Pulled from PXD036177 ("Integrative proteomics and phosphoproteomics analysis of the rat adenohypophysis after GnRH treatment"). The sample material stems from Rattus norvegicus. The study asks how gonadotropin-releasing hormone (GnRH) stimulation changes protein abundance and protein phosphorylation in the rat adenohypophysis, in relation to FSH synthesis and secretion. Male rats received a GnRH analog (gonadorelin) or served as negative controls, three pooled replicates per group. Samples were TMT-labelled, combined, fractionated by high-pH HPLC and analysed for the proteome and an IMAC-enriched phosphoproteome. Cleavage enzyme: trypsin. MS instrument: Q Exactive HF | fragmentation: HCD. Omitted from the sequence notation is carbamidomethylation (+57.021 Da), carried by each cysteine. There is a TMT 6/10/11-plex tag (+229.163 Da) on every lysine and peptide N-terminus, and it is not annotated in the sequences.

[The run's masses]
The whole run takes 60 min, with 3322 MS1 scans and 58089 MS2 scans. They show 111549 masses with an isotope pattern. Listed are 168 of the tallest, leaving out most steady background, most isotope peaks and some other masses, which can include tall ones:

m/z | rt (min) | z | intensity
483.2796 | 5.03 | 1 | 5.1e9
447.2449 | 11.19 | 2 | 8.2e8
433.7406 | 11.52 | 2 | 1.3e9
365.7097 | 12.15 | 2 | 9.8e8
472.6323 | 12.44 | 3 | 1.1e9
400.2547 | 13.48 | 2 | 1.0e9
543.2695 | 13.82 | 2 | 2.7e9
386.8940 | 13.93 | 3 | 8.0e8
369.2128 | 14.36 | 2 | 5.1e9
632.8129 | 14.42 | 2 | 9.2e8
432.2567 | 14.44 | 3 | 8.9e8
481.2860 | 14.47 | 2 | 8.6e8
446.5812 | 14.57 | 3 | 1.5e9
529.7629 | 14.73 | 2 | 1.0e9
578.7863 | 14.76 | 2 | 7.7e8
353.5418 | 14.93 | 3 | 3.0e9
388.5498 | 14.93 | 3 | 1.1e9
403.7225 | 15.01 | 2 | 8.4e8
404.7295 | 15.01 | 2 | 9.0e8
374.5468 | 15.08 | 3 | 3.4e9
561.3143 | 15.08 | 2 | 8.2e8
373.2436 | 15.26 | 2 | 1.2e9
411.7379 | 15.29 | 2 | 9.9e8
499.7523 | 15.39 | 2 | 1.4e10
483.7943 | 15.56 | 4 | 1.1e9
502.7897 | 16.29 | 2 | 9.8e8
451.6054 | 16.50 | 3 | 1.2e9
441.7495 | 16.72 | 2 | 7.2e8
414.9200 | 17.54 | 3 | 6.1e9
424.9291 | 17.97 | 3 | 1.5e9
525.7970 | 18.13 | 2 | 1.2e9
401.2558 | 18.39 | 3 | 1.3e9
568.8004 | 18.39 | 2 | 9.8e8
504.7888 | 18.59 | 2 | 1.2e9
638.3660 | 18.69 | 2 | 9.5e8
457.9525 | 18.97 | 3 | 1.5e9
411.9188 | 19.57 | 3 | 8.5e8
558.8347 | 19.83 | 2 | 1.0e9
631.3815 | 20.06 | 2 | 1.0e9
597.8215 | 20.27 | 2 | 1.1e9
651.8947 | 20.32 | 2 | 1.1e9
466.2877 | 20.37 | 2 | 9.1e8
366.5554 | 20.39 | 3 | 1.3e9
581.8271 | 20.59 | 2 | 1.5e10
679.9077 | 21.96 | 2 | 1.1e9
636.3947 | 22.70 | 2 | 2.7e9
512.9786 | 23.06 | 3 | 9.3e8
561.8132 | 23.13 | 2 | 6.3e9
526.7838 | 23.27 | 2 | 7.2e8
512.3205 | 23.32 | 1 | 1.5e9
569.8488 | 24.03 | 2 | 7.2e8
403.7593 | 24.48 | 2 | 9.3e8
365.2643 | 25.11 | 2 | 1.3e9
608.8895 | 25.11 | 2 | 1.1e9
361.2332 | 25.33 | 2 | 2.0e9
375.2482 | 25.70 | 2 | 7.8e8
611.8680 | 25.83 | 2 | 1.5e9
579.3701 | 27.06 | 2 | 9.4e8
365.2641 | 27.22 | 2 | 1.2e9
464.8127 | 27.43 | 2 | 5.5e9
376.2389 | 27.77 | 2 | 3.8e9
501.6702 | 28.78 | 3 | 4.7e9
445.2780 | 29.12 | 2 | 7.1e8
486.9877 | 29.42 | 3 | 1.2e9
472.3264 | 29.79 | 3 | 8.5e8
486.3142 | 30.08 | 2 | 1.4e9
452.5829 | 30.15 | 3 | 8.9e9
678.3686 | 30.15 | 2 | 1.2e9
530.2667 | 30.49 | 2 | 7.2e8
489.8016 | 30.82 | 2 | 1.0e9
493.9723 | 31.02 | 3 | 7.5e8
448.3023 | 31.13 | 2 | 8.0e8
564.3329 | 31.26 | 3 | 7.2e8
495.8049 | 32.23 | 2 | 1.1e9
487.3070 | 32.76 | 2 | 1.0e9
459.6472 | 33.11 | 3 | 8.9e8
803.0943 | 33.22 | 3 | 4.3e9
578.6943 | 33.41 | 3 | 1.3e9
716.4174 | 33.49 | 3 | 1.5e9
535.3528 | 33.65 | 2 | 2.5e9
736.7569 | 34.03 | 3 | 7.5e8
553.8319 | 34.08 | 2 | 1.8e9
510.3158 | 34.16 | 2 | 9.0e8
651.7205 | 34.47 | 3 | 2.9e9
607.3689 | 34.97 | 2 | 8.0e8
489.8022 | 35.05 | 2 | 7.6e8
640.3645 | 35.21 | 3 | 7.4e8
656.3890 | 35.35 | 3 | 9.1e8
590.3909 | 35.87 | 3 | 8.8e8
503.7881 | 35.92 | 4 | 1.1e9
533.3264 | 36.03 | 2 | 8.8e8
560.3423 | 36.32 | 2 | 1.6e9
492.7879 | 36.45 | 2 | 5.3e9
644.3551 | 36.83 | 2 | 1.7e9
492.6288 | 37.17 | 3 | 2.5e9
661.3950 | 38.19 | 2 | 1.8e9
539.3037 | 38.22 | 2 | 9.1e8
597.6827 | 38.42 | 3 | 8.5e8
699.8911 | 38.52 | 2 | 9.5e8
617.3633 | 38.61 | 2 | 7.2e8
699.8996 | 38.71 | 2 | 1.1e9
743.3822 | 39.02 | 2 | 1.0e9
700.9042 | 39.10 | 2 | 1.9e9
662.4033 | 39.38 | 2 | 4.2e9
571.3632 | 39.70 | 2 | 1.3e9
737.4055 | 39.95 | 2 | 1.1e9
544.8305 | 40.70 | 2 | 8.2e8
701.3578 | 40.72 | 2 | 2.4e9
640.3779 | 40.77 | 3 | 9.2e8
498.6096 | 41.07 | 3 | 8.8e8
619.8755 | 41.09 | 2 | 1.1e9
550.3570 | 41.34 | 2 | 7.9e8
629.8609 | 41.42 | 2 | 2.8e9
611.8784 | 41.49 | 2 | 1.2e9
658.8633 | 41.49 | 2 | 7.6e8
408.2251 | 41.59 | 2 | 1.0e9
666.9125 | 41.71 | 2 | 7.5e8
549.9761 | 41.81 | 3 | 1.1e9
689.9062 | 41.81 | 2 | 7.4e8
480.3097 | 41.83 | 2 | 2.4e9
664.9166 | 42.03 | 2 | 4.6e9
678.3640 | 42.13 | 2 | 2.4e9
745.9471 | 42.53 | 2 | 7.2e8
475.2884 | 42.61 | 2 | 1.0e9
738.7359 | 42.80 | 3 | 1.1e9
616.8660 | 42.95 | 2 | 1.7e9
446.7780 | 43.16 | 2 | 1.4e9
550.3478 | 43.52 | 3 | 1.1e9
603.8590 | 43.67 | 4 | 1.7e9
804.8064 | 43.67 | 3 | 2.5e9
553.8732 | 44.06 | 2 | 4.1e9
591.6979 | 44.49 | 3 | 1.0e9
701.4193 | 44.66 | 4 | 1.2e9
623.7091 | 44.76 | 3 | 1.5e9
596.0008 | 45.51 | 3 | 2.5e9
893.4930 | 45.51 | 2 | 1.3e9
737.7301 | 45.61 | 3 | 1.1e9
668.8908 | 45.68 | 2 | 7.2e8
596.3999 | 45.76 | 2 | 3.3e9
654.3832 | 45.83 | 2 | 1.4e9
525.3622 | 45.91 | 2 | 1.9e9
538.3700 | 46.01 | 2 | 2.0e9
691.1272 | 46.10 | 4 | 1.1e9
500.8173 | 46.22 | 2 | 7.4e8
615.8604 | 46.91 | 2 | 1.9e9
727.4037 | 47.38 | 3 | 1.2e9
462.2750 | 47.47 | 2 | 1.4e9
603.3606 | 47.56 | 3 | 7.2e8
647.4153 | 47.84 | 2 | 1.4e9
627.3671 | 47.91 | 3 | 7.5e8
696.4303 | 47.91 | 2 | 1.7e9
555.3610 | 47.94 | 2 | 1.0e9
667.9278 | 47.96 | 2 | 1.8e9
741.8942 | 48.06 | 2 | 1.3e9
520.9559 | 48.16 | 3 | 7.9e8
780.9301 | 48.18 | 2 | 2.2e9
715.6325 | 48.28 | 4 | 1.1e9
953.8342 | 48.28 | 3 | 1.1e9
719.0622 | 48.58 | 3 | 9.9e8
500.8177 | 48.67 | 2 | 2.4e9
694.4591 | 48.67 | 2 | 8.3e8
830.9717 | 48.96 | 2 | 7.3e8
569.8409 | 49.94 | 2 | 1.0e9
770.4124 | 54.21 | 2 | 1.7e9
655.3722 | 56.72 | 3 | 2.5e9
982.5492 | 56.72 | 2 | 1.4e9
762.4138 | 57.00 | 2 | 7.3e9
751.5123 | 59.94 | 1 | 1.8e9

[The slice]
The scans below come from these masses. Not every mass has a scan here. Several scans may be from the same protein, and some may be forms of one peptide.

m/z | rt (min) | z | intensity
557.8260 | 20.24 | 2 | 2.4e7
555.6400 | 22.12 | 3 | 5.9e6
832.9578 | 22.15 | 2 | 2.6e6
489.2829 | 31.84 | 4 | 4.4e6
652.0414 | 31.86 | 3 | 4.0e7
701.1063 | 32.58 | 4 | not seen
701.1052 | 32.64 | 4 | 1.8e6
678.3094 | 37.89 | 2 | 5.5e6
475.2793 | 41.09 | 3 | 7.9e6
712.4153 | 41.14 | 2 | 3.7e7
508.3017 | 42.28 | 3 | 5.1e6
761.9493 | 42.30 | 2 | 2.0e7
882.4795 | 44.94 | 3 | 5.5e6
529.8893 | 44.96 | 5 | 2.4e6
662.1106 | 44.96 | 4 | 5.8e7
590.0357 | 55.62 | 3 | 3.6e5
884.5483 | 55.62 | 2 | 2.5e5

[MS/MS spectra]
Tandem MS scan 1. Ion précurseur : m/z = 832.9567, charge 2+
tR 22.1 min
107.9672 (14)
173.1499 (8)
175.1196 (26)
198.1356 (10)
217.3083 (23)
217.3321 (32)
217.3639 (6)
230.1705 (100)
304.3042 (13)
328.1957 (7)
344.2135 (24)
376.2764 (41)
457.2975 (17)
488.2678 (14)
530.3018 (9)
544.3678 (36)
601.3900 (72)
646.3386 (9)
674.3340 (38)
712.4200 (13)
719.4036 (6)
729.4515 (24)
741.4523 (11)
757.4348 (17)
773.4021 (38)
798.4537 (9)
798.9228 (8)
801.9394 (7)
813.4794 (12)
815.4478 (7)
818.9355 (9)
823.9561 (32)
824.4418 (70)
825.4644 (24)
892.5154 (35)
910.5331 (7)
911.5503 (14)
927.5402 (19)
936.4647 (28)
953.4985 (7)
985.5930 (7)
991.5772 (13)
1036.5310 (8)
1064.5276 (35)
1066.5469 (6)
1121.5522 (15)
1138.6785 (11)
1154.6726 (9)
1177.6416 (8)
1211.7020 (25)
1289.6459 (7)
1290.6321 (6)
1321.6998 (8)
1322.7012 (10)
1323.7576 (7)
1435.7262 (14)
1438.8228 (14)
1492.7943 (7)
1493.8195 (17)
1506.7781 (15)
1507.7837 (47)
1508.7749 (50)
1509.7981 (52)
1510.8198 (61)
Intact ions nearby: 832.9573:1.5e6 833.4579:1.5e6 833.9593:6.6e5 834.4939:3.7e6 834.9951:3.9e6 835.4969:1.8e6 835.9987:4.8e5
Marked peaks:
ion	m/z
y1 +K	376.2764
y3 +PA	544.3678
y4 +G	601.3900
y5 +Q	729.4515
y6 +Y	892.5154
y7 +V	991.5772
y9 +GE	1177.6416
y11 +GS	1321.6998
b1 +N	344.2135
b3 +GS	488.2678
b5 +GE	674.3340
b6 +V	773.4021
b7 +Y	936.4647
b8 +Q	1064.5276
b9 +G	1121.5522
b11 +PA	1289.6459
y5-17	712.4200
a5	646.3386
a8	1036.5310
parent-18(2+)	823.9561
parent-17(2+)	824.4418
intact tag	230.1705
y11 M+1	1322.7012
Top hit: NGSGEVYQGPAK (0.99)

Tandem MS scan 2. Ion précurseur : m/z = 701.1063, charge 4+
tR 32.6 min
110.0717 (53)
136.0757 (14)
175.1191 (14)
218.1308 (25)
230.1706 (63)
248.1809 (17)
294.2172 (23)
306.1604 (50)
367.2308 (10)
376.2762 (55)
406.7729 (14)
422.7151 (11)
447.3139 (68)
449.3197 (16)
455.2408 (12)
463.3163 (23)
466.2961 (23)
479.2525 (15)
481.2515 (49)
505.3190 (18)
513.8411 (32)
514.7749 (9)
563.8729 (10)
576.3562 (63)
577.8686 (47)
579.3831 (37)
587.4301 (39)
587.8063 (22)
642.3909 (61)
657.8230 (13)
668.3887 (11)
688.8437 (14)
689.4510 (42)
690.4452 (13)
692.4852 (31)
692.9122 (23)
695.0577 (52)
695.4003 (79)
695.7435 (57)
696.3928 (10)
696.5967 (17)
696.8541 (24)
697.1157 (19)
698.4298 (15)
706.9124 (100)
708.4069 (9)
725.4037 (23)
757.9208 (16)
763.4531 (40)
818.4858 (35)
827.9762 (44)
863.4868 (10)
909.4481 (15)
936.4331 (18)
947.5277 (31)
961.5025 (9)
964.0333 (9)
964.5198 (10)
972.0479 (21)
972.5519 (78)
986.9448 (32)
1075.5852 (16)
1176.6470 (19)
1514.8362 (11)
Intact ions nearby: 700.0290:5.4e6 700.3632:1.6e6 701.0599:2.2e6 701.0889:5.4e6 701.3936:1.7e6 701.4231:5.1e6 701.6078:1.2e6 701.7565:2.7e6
Marked peaks:
ion	m/z
y1 +R	175.1191
y2 +M	306.1604
y14(2+)	986.9448
b1 +H	367.2308
b2 +V	466.2961
b3 +L	579.3831
parent-18(4+)	696.5967
parent-17(4+)	696.8541
immonium H	110.0717
intact tag	230.1706
Top hit: HVLIHTGEKPFECDVCDMR (0.90)

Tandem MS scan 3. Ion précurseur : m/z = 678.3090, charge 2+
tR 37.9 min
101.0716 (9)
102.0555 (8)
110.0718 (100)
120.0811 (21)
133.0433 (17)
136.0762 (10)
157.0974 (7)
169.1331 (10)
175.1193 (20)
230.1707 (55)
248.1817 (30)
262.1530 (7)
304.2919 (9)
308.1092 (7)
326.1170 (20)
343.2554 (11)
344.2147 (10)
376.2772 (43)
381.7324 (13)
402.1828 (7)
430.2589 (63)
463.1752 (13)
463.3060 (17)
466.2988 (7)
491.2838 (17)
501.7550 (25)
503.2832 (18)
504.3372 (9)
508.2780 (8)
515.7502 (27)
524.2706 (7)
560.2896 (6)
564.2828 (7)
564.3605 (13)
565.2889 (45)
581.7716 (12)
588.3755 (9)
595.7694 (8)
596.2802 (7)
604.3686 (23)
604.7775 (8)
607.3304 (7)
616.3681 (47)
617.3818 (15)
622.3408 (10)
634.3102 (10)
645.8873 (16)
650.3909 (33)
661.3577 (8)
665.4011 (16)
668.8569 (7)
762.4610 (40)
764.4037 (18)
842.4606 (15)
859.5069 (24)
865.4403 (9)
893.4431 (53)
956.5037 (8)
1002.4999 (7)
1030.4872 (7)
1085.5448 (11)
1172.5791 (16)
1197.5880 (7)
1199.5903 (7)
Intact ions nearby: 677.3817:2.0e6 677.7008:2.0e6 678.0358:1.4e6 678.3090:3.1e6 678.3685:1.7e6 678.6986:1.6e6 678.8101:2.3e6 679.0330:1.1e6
Marked peaks:
ion	m/z
y2 +CF	326.1170
y3 +H	463.1752
b1 +N	344.2147
b2 +F	491.2838
b3 +I	604.3686
b4 +C	764.4037
b5 +E	893.4431
b6 +H	1030.4872
b6(2+)	515.7502
b7(2+) +C	595.7694
y2-18	308.1092
a6	1002.4999
immonium E	102.0555
immonium H	110.0718
immonium F	120.0811
immonium C(cam)	133.0433
intact tag	230.1707
Top hit: NFICEHCF (0.99)

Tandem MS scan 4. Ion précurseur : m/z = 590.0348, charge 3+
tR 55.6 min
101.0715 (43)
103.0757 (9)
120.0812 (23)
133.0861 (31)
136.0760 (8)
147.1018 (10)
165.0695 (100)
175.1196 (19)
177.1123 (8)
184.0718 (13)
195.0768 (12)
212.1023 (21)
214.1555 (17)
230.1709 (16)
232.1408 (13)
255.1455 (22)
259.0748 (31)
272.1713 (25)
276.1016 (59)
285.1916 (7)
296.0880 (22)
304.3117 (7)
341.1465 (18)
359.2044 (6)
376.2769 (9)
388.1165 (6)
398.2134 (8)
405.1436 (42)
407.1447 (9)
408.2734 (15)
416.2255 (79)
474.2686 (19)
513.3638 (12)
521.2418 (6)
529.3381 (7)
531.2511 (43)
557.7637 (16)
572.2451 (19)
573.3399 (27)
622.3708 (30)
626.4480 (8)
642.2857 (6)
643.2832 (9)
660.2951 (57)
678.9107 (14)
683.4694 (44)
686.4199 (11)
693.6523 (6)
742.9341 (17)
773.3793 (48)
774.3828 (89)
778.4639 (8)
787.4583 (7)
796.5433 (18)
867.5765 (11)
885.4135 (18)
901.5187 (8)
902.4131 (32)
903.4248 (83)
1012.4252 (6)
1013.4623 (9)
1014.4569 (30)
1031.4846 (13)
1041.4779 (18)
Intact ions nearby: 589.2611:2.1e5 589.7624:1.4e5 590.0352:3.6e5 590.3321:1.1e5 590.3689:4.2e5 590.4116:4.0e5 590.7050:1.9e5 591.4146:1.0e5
Marked peaks:
ion	m/z
y1 +R	175.1196
y2 +G	232.1408
y4 +IE	474.2686
y5 +V	573.3399
y6 +L	686.4199
y7 +T	787.4583
y8 +N	901.5187
b3 +LGL	513.3638
b4 +L	626.4480
b5 +G	683.4694
b6 +L	796.5433
b7 +A	867.5765
intact tag	230.1709
Top hit: LGLLGLANTLVIEGR (0.90)

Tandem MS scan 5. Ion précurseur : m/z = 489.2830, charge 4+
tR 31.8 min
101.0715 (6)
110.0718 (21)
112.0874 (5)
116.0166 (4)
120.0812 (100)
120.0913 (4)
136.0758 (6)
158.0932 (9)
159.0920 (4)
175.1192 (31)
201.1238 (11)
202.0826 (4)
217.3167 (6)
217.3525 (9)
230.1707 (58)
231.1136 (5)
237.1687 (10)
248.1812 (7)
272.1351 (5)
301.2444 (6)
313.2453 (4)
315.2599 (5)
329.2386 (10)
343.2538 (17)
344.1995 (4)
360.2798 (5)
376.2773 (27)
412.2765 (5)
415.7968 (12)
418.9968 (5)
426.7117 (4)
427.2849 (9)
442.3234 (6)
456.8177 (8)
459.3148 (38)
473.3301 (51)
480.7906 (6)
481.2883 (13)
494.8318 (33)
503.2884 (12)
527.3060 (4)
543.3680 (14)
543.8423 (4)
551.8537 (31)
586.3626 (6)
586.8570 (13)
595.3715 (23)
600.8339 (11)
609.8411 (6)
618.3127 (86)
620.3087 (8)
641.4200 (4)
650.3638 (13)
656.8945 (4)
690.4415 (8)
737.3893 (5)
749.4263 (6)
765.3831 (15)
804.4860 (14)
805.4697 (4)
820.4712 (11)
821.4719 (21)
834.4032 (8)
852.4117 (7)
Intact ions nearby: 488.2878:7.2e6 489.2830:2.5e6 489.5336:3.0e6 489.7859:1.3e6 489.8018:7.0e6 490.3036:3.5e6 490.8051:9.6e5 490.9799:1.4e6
Marked peaks:
ion	m/z
y1 +K	376.2773
y2 +P	473.3301
y2(2+)	237.1687
y3(2+) +K	415.7968
y4(2+) +S	459.3148
y5(2+) +A	494.8318
y6(2+) +N	551.8537
y7(2+) +S	595.3715
b1 +I	343.2538
b2 +C	503.2884
b3 +D	618.3127
b4 +F	765.3831
b5 +S	852.4117
y7-18(2+)	586.3626
y7-17(2+)	586.8570
b5-18	834.4032
a1	315.2599
a4	737.3893
SN internal	202.0826
immonium F	120.0812
intact tag	230.1707
Top hit: ICDFSNASKPK (0.99)

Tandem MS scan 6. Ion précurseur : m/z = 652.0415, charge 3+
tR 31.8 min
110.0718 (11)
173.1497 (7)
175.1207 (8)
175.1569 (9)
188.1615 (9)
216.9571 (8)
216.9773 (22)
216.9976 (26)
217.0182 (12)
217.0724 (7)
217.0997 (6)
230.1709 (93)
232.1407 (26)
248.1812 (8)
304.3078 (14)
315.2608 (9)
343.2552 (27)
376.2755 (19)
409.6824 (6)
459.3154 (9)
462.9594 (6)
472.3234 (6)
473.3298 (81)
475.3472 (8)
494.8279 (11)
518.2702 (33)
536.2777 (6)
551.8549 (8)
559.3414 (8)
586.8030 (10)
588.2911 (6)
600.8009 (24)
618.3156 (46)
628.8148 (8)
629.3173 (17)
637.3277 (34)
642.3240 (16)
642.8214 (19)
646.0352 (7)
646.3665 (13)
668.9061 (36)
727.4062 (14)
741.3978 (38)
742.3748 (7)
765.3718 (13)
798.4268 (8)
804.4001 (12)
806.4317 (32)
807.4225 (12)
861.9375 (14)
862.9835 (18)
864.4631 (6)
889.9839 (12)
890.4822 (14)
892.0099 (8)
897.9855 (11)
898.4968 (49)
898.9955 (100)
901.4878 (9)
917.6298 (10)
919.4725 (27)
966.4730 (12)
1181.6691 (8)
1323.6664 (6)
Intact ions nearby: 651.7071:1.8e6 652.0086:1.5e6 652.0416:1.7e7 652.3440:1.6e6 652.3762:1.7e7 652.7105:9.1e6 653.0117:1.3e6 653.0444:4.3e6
The same neutral mass as scan 5, in a different charge state and at about the same time. Recurring here: scan 5's b1, b3, b4, y1, y2, y4(2+), y5(2+) and y6(2+).
Marked peaks:
ion	m/z
y1 +K	376.2755
y2 +P	473.3298
y4 +SK	917.6298
y4(2+)	459.3154
y5(2+) +A	494.8279
y6(2+) +N	551.8549
y8(2+) +FS	668.9061
y10(2+) +CD	806.4317
b1 +I	343.2552
b3 +CD	618.3156
b4 +F	765.3718
b6 +SN	966.4730
b9(2+) +ASK	741.3978
a1	315.2608
parent-18(3+)	646.0352
parent-17(3+)	646.3665
intact tag	230.1709
Top hit: ICDFSNASKPK (0.99)

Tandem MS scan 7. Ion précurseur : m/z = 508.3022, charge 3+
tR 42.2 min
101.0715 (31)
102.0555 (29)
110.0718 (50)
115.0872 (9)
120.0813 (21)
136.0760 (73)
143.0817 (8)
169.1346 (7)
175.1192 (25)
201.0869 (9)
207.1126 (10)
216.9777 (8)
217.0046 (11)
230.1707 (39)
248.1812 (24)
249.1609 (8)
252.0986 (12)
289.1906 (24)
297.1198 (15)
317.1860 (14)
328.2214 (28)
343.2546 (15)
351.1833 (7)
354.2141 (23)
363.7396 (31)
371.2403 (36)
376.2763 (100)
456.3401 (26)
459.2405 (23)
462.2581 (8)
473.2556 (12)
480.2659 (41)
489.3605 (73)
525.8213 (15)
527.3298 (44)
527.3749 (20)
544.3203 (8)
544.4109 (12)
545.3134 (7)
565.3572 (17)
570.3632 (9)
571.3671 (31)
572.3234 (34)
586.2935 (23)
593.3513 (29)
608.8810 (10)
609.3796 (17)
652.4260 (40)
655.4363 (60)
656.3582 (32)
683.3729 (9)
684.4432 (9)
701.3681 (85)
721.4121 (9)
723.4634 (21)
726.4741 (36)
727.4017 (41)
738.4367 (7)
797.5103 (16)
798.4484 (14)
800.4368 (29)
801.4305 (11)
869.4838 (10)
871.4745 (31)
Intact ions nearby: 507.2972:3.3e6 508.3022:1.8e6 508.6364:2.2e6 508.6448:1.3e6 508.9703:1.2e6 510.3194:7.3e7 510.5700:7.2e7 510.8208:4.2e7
Marked peaks:
ion	m/z
y1 +K	376.2763
y2 +L	489.3605
y3 +Y	652.4260
y4 +A	723.4634
b2 +DN	459.2405
b3 +I	572.3234
b4 +E	701.3681
b5 +V	800.4368
b6 +A	871.4745
immonium E	102.0555
immonium Y	136.0760
intact tag	230.1707
Top hit: DNIEVAYLK (0.99)

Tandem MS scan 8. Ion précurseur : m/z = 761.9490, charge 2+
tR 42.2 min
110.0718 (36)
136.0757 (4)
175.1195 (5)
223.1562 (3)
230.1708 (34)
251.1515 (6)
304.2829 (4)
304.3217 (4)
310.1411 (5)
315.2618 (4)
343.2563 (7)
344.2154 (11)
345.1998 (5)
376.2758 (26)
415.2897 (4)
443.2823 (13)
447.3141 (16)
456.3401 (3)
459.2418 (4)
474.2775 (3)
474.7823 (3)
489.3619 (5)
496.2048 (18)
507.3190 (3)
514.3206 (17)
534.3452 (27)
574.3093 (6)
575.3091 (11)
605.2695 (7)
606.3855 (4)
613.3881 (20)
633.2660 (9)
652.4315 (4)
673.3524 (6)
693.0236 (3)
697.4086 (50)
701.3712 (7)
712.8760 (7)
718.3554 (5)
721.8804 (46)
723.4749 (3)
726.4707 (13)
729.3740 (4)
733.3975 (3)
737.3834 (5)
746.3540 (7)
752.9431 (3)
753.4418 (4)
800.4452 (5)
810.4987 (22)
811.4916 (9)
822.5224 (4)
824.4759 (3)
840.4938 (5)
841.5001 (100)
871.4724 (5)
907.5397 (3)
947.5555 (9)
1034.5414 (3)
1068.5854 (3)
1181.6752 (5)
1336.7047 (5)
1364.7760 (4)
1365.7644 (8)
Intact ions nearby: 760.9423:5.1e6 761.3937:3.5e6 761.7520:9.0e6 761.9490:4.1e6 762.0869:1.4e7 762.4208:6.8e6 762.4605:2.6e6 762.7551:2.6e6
Same neutral mass as scan 7, at another charge and at about the same time. The peaks in common include scan 7's b2, b4, b5, b6, y1, y2 and y3.
Marked peaks:
ion	m/z
y1 +K	376.2758
y2 +L	489.3619
y3 +Y	652.4315
y5 +VA	822.5224
b1 +D	345.1998
b2 +N	459.2418
b4 +IE	701.3712
b5 +V	800.4452
b6 +A	871.4724
b7 +Y	1034.5414
parent-18(2+)	752.9431
parent-17(2+)	753.4418
immonium Y	136.0757
intact tag	230.1708
Top hit: DNIEVAYLK (0.90)
Likely co-fragmented peptide: NVAVLDPPDADHLYSAK/3 at m/z 761.75, with b2 443.2823, y2 447.3141, b3 514.3206, y3 534.3452, b4 613.3881, y4 697.4086, b5 726.4707, y5 810.4987, b6 841.5001, y6 947.5555, b11 1336.7047

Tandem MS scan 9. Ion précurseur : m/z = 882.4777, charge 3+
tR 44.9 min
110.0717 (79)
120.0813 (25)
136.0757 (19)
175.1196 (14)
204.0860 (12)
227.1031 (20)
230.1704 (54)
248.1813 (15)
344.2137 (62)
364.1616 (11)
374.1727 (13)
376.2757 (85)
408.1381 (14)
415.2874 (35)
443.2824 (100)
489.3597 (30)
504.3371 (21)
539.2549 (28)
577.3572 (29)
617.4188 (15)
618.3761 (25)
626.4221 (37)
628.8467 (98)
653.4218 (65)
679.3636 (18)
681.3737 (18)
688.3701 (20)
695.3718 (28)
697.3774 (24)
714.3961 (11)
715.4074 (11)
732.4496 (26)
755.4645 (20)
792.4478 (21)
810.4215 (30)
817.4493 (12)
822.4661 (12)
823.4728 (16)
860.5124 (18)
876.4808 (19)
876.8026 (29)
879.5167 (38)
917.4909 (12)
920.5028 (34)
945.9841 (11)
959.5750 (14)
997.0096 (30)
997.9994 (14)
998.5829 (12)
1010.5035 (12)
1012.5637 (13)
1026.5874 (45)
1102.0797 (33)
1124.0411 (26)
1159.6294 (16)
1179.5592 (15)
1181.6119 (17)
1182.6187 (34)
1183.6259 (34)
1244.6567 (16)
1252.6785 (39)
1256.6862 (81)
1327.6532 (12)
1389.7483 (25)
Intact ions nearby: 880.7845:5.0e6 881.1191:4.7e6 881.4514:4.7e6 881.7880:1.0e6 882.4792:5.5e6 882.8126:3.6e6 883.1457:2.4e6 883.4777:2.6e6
Marked peaks:
ion	m/z
y1 +K	376.2757
y2 +L	489.3597
y3 +H	626.4221
y4 +E	755.4645
y6 +QE	1012.5637
y7 +F	1159.6294
y8 +P	1256.6862
y8(2+)	628.8467
y9(2+) +H	697.3774
y11(2+) +PE	810.4215
y14(2+) +PEF	997.0096
y16(2+) +PL	1102.0797
b1 +N	344.2137
b2 +V	443.2824
b4 +PL	653.4218
b6 +PE	879.5167
b7 +F	1026.5874
b9 +PE	1252.6785
b10 +H	1389.7483
b10(2+)	695.3718
b14(2+)	945.9841
b15(2+) +E	1010.5035
y9-18(2+)	688.3701
a2	415.2874
a7	998.5829
parent-18(3+)	876.4808
parent-17(3+)	876.8026
PE internal	227.1031
PEH internal	364.1616
PEF internal	374.1727
immonium H	110.0717
immonium F	120.0813
intact tag	230.1704
Top hit: NVPLPEFPEHPFQEEHLK (0.99)

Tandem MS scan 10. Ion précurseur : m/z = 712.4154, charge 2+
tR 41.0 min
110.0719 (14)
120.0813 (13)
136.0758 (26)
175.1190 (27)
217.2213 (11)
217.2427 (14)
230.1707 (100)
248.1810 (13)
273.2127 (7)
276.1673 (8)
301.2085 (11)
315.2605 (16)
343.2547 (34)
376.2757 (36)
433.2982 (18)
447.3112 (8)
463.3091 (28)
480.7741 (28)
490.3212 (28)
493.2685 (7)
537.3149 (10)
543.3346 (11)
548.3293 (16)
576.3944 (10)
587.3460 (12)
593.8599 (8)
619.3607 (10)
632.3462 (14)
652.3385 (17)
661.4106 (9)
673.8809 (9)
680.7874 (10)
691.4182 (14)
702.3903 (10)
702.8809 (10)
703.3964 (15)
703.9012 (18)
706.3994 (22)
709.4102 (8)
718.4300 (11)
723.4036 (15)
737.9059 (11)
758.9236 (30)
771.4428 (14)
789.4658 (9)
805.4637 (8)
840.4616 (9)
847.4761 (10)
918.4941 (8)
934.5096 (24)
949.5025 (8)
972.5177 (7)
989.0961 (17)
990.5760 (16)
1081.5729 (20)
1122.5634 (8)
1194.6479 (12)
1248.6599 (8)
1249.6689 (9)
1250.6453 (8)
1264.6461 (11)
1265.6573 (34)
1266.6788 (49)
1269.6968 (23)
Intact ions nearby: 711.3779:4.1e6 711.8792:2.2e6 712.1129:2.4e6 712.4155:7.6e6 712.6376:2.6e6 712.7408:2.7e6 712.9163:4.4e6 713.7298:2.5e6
Marked peaks:
ion	m/z
y1 +K	376.2757
y3 +EN	619.3607
y4 +V	718.4300
y5 +E	847.4761
y7 +FS	1081.5729
b1 +L	343.2547
b2 +F	490.3212
b4 +SE	706.3994
b5 +V	805.4637
b6 +E	934.5096
a1	315.2605
parent-17(2+)	703.9012
immonium F	120.0813
intact tag	230.1707
Top hit: LFSEVENK (0.99)
Likely co-fragmented peptide: ALELDSNLYR/2 at m/z 711.89, with y1 175.1190, b3 543.3346, y5 652.3385, b5 771.4428, b7 972.5177, b9 1248.6599

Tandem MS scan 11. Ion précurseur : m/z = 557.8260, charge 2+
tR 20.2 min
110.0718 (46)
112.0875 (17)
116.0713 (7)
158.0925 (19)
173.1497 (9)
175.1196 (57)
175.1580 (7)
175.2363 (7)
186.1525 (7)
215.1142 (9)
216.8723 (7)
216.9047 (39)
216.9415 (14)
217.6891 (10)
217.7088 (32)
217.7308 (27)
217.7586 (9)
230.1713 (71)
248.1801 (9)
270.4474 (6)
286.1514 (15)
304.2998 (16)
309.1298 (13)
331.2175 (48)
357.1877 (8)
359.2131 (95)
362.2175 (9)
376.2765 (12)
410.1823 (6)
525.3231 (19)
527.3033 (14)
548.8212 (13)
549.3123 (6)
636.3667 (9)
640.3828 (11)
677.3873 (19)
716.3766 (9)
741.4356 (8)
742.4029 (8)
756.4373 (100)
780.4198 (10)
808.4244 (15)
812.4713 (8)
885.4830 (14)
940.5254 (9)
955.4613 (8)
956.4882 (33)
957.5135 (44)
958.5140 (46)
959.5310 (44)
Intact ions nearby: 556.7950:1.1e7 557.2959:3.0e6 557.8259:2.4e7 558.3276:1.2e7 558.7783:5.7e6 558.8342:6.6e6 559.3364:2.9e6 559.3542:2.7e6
Marked peaks:
ion	m/z
y1 +R	175.1196
y8	756.4373
b1 +E	359.2131
b3 +PA	527.3033
b4 +L	640.3828
b5 +T	741.4356
b6 +A	812.4713
b8 +AG	940.5254
y1-17	158.0925
y2-17	215.1142
y3-17	286.1514
y4-17	357.1877
a1	331.2175
parent-18(2+)	548.8212
parent-17(2+)	549.3123
immonium R-17	112.0875
intact tag	230.1713
Top hit: EPALTAAGR (0.98)

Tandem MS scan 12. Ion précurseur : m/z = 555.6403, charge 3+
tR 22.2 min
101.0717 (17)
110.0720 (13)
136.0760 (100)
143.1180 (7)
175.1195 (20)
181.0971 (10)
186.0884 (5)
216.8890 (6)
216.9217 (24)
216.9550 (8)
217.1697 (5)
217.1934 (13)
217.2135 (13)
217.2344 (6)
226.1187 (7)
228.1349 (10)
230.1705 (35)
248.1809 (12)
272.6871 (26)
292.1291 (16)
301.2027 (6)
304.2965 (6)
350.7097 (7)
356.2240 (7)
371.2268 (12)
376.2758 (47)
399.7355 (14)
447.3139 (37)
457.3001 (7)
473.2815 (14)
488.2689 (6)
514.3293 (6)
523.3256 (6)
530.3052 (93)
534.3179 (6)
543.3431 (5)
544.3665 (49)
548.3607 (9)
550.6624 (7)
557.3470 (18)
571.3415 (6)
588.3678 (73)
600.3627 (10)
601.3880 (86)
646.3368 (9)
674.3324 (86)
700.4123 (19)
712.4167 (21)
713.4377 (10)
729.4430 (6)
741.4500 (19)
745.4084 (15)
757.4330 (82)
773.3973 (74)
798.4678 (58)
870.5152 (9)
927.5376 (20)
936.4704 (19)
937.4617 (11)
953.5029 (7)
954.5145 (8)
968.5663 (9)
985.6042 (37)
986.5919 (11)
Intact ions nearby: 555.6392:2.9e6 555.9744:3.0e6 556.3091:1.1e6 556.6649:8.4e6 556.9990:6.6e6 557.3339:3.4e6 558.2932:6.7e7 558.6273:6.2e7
Same neutral mass as scan 1, at another charge and at about the same time. The peaks in common include that scan's b3, b5, b6, b7, y1, y3, y4 and y5.
Marked peaks:
ion	m/z
y1 +K	376.2758
y2 +A	447.3139
y3 +P	544.3665
y3(2+)	272.6871
y4 +G	601.3880
y4(2+)	301.2027
y5 +Q	729.4430
b3 +NGS	488.2689
b5 +GE	674.3324
b6 +V	773.3973
b7 +Y	936.4704
y5-17	712.4167
a5	646.3368
a6	745.4084
GPA internal	226.1187
immonium Q	101.0717
immonium Y	136.0760
intact tag	230.1705
Top hit: NGSGEVYQGPAK (0.99)

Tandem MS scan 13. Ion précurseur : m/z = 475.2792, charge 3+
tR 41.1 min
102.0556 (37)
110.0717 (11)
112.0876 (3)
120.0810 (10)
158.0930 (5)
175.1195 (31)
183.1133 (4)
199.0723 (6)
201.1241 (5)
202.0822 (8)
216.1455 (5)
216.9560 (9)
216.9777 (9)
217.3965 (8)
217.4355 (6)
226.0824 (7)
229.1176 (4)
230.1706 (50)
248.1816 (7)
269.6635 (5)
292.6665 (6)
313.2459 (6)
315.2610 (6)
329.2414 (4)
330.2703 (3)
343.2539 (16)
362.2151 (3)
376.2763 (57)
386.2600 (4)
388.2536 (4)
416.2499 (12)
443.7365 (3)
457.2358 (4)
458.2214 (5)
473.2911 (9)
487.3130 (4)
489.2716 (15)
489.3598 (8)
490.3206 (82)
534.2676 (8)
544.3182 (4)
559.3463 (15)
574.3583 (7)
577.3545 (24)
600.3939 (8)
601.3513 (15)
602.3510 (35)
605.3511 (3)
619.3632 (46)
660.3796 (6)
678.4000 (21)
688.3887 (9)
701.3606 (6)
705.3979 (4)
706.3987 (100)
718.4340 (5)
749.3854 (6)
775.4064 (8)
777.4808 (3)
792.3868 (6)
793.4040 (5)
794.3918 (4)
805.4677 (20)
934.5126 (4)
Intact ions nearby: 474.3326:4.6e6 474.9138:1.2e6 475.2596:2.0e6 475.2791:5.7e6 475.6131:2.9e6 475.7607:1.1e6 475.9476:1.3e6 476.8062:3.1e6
The same neutral mass as scan 10, at another charge and at about the same time. Shared peaks include scan 10's b1, b2, b4, b5, b6, y1, y3 and y4.
Marked peaks:
ion	m/z
y1 +K	376.2763
y3 +EN	619.3632
y4 +V	718.4340
b1 +L	343.2539
b2 +F	490.3206
b3 +S	577.3545
b4 +E	706.3987
b5 +V	805.4677
b6 +E	934.5126
y2-17	473.2911
y3-18	601.3513
b3-18	559.3463
b4-18	688.3887
a1	315.2610
a4	678.4000
EV-28 internal	201.1241
EV internal	229.1176
immonium E	102.0556
immonium F	120.0810
intact tag	230.1706
Top hit: LFSEVENK (0.99)

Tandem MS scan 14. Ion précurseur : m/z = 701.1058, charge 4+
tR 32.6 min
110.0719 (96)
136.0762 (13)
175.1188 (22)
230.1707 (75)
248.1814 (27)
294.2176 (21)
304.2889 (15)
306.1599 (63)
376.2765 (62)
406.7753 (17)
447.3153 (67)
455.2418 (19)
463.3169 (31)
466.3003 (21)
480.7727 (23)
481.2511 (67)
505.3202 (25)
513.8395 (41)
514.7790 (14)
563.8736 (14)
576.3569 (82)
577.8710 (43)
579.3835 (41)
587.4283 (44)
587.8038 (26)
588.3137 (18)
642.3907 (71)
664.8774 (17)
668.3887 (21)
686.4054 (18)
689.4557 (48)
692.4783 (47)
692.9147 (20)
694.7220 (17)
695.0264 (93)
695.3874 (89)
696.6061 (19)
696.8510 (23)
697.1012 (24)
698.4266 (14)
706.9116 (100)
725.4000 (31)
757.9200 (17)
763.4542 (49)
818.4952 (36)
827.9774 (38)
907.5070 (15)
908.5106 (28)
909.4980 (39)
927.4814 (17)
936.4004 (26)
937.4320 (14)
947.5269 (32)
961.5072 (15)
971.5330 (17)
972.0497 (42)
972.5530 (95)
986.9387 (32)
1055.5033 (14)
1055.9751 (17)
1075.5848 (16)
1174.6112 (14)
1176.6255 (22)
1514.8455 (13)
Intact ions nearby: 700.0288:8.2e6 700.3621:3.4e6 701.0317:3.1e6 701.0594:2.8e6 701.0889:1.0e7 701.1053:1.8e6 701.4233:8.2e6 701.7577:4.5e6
Same precursor as scan 2 and at about the same time. Recurring here: that scan's b2, b3, y1, y2 and y14(2+).
Marked peaks:
ion	m/z
y1 +R	175.1188
y2 +M	306.1599
y13(2+)	936.4004
y14(2+) +T	986.9387
b2 +HV	466.3003
b3 +L	579.3835
b4 +I	692.4783
parent-18(4+)	696.6061
parent-17(4+)	696.8510
immonium H	110.0719
intact tag	230.1707
parent-17(4+) M+1	697.1012
Top hit: HVLIHTGEKPFECDVCDMR (0.90)

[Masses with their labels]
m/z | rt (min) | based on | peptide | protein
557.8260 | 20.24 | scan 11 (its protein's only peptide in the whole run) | EPALTAAGR | Irf2bp2 (rests on one peptide)
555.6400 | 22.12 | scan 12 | NGSGEVYQGPAK | Hsd17b4
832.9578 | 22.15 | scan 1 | NGSGEVYQGPAK | Hsd17b4
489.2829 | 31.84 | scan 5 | ICDFSNASKPK | Hsd17b4
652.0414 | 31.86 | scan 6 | ICDFSNASKPK | Hsd17b4
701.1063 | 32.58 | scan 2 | HVLIHTGEKPFECDVCDMR | Znf740
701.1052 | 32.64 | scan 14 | HVLIHTGEKPFECDVCDMR | Znf740
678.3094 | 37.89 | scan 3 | NFICEHCF | Znf740
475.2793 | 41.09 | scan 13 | LFSEVENK | Ide
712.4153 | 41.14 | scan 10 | LFSEVENK | Ide
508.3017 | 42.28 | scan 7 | DNIEVAYLK | Ide
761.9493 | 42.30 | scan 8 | DNIEVAYLK | Ide
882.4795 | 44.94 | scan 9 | NVPLPEFPEHPFQEEHLK | Ide
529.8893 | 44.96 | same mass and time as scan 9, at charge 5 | NVPLPEFPEHPFQEEHLK | Ide
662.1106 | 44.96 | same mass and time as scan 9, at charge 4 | NVPLPEFPEHPFQEEHLK | Ide
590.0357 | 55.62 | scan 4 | LGLLGLANTLVIEGR | Hsd17b4
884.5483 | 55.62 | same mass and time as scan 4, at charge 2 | LGLLGLANTLVIEGR | Hsd17b4

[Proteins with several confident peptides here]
- Scans 1, 4, 5, 6 and 12: 3 peptides of Peroxisomal multifunctional enzyme type 2 (Hsd17b4, P97852). These scans cover residues 169-183, 276-286 and 669-680 of its 735 residues.
- Scans 2, 3 and 14: 2 peptides of Zinc finger protein 740 (Znf740, A0A8I5ZQ97). These scans cover residues 50-57 and 69-87 of its 143 residues.
- Scans 7, 8, 9, 10 and 13: 3 peptides of Insulin-degrading enzyme (Ide, P35559). These scans cover residues 274-299 and 921-929 of its 1019 residues.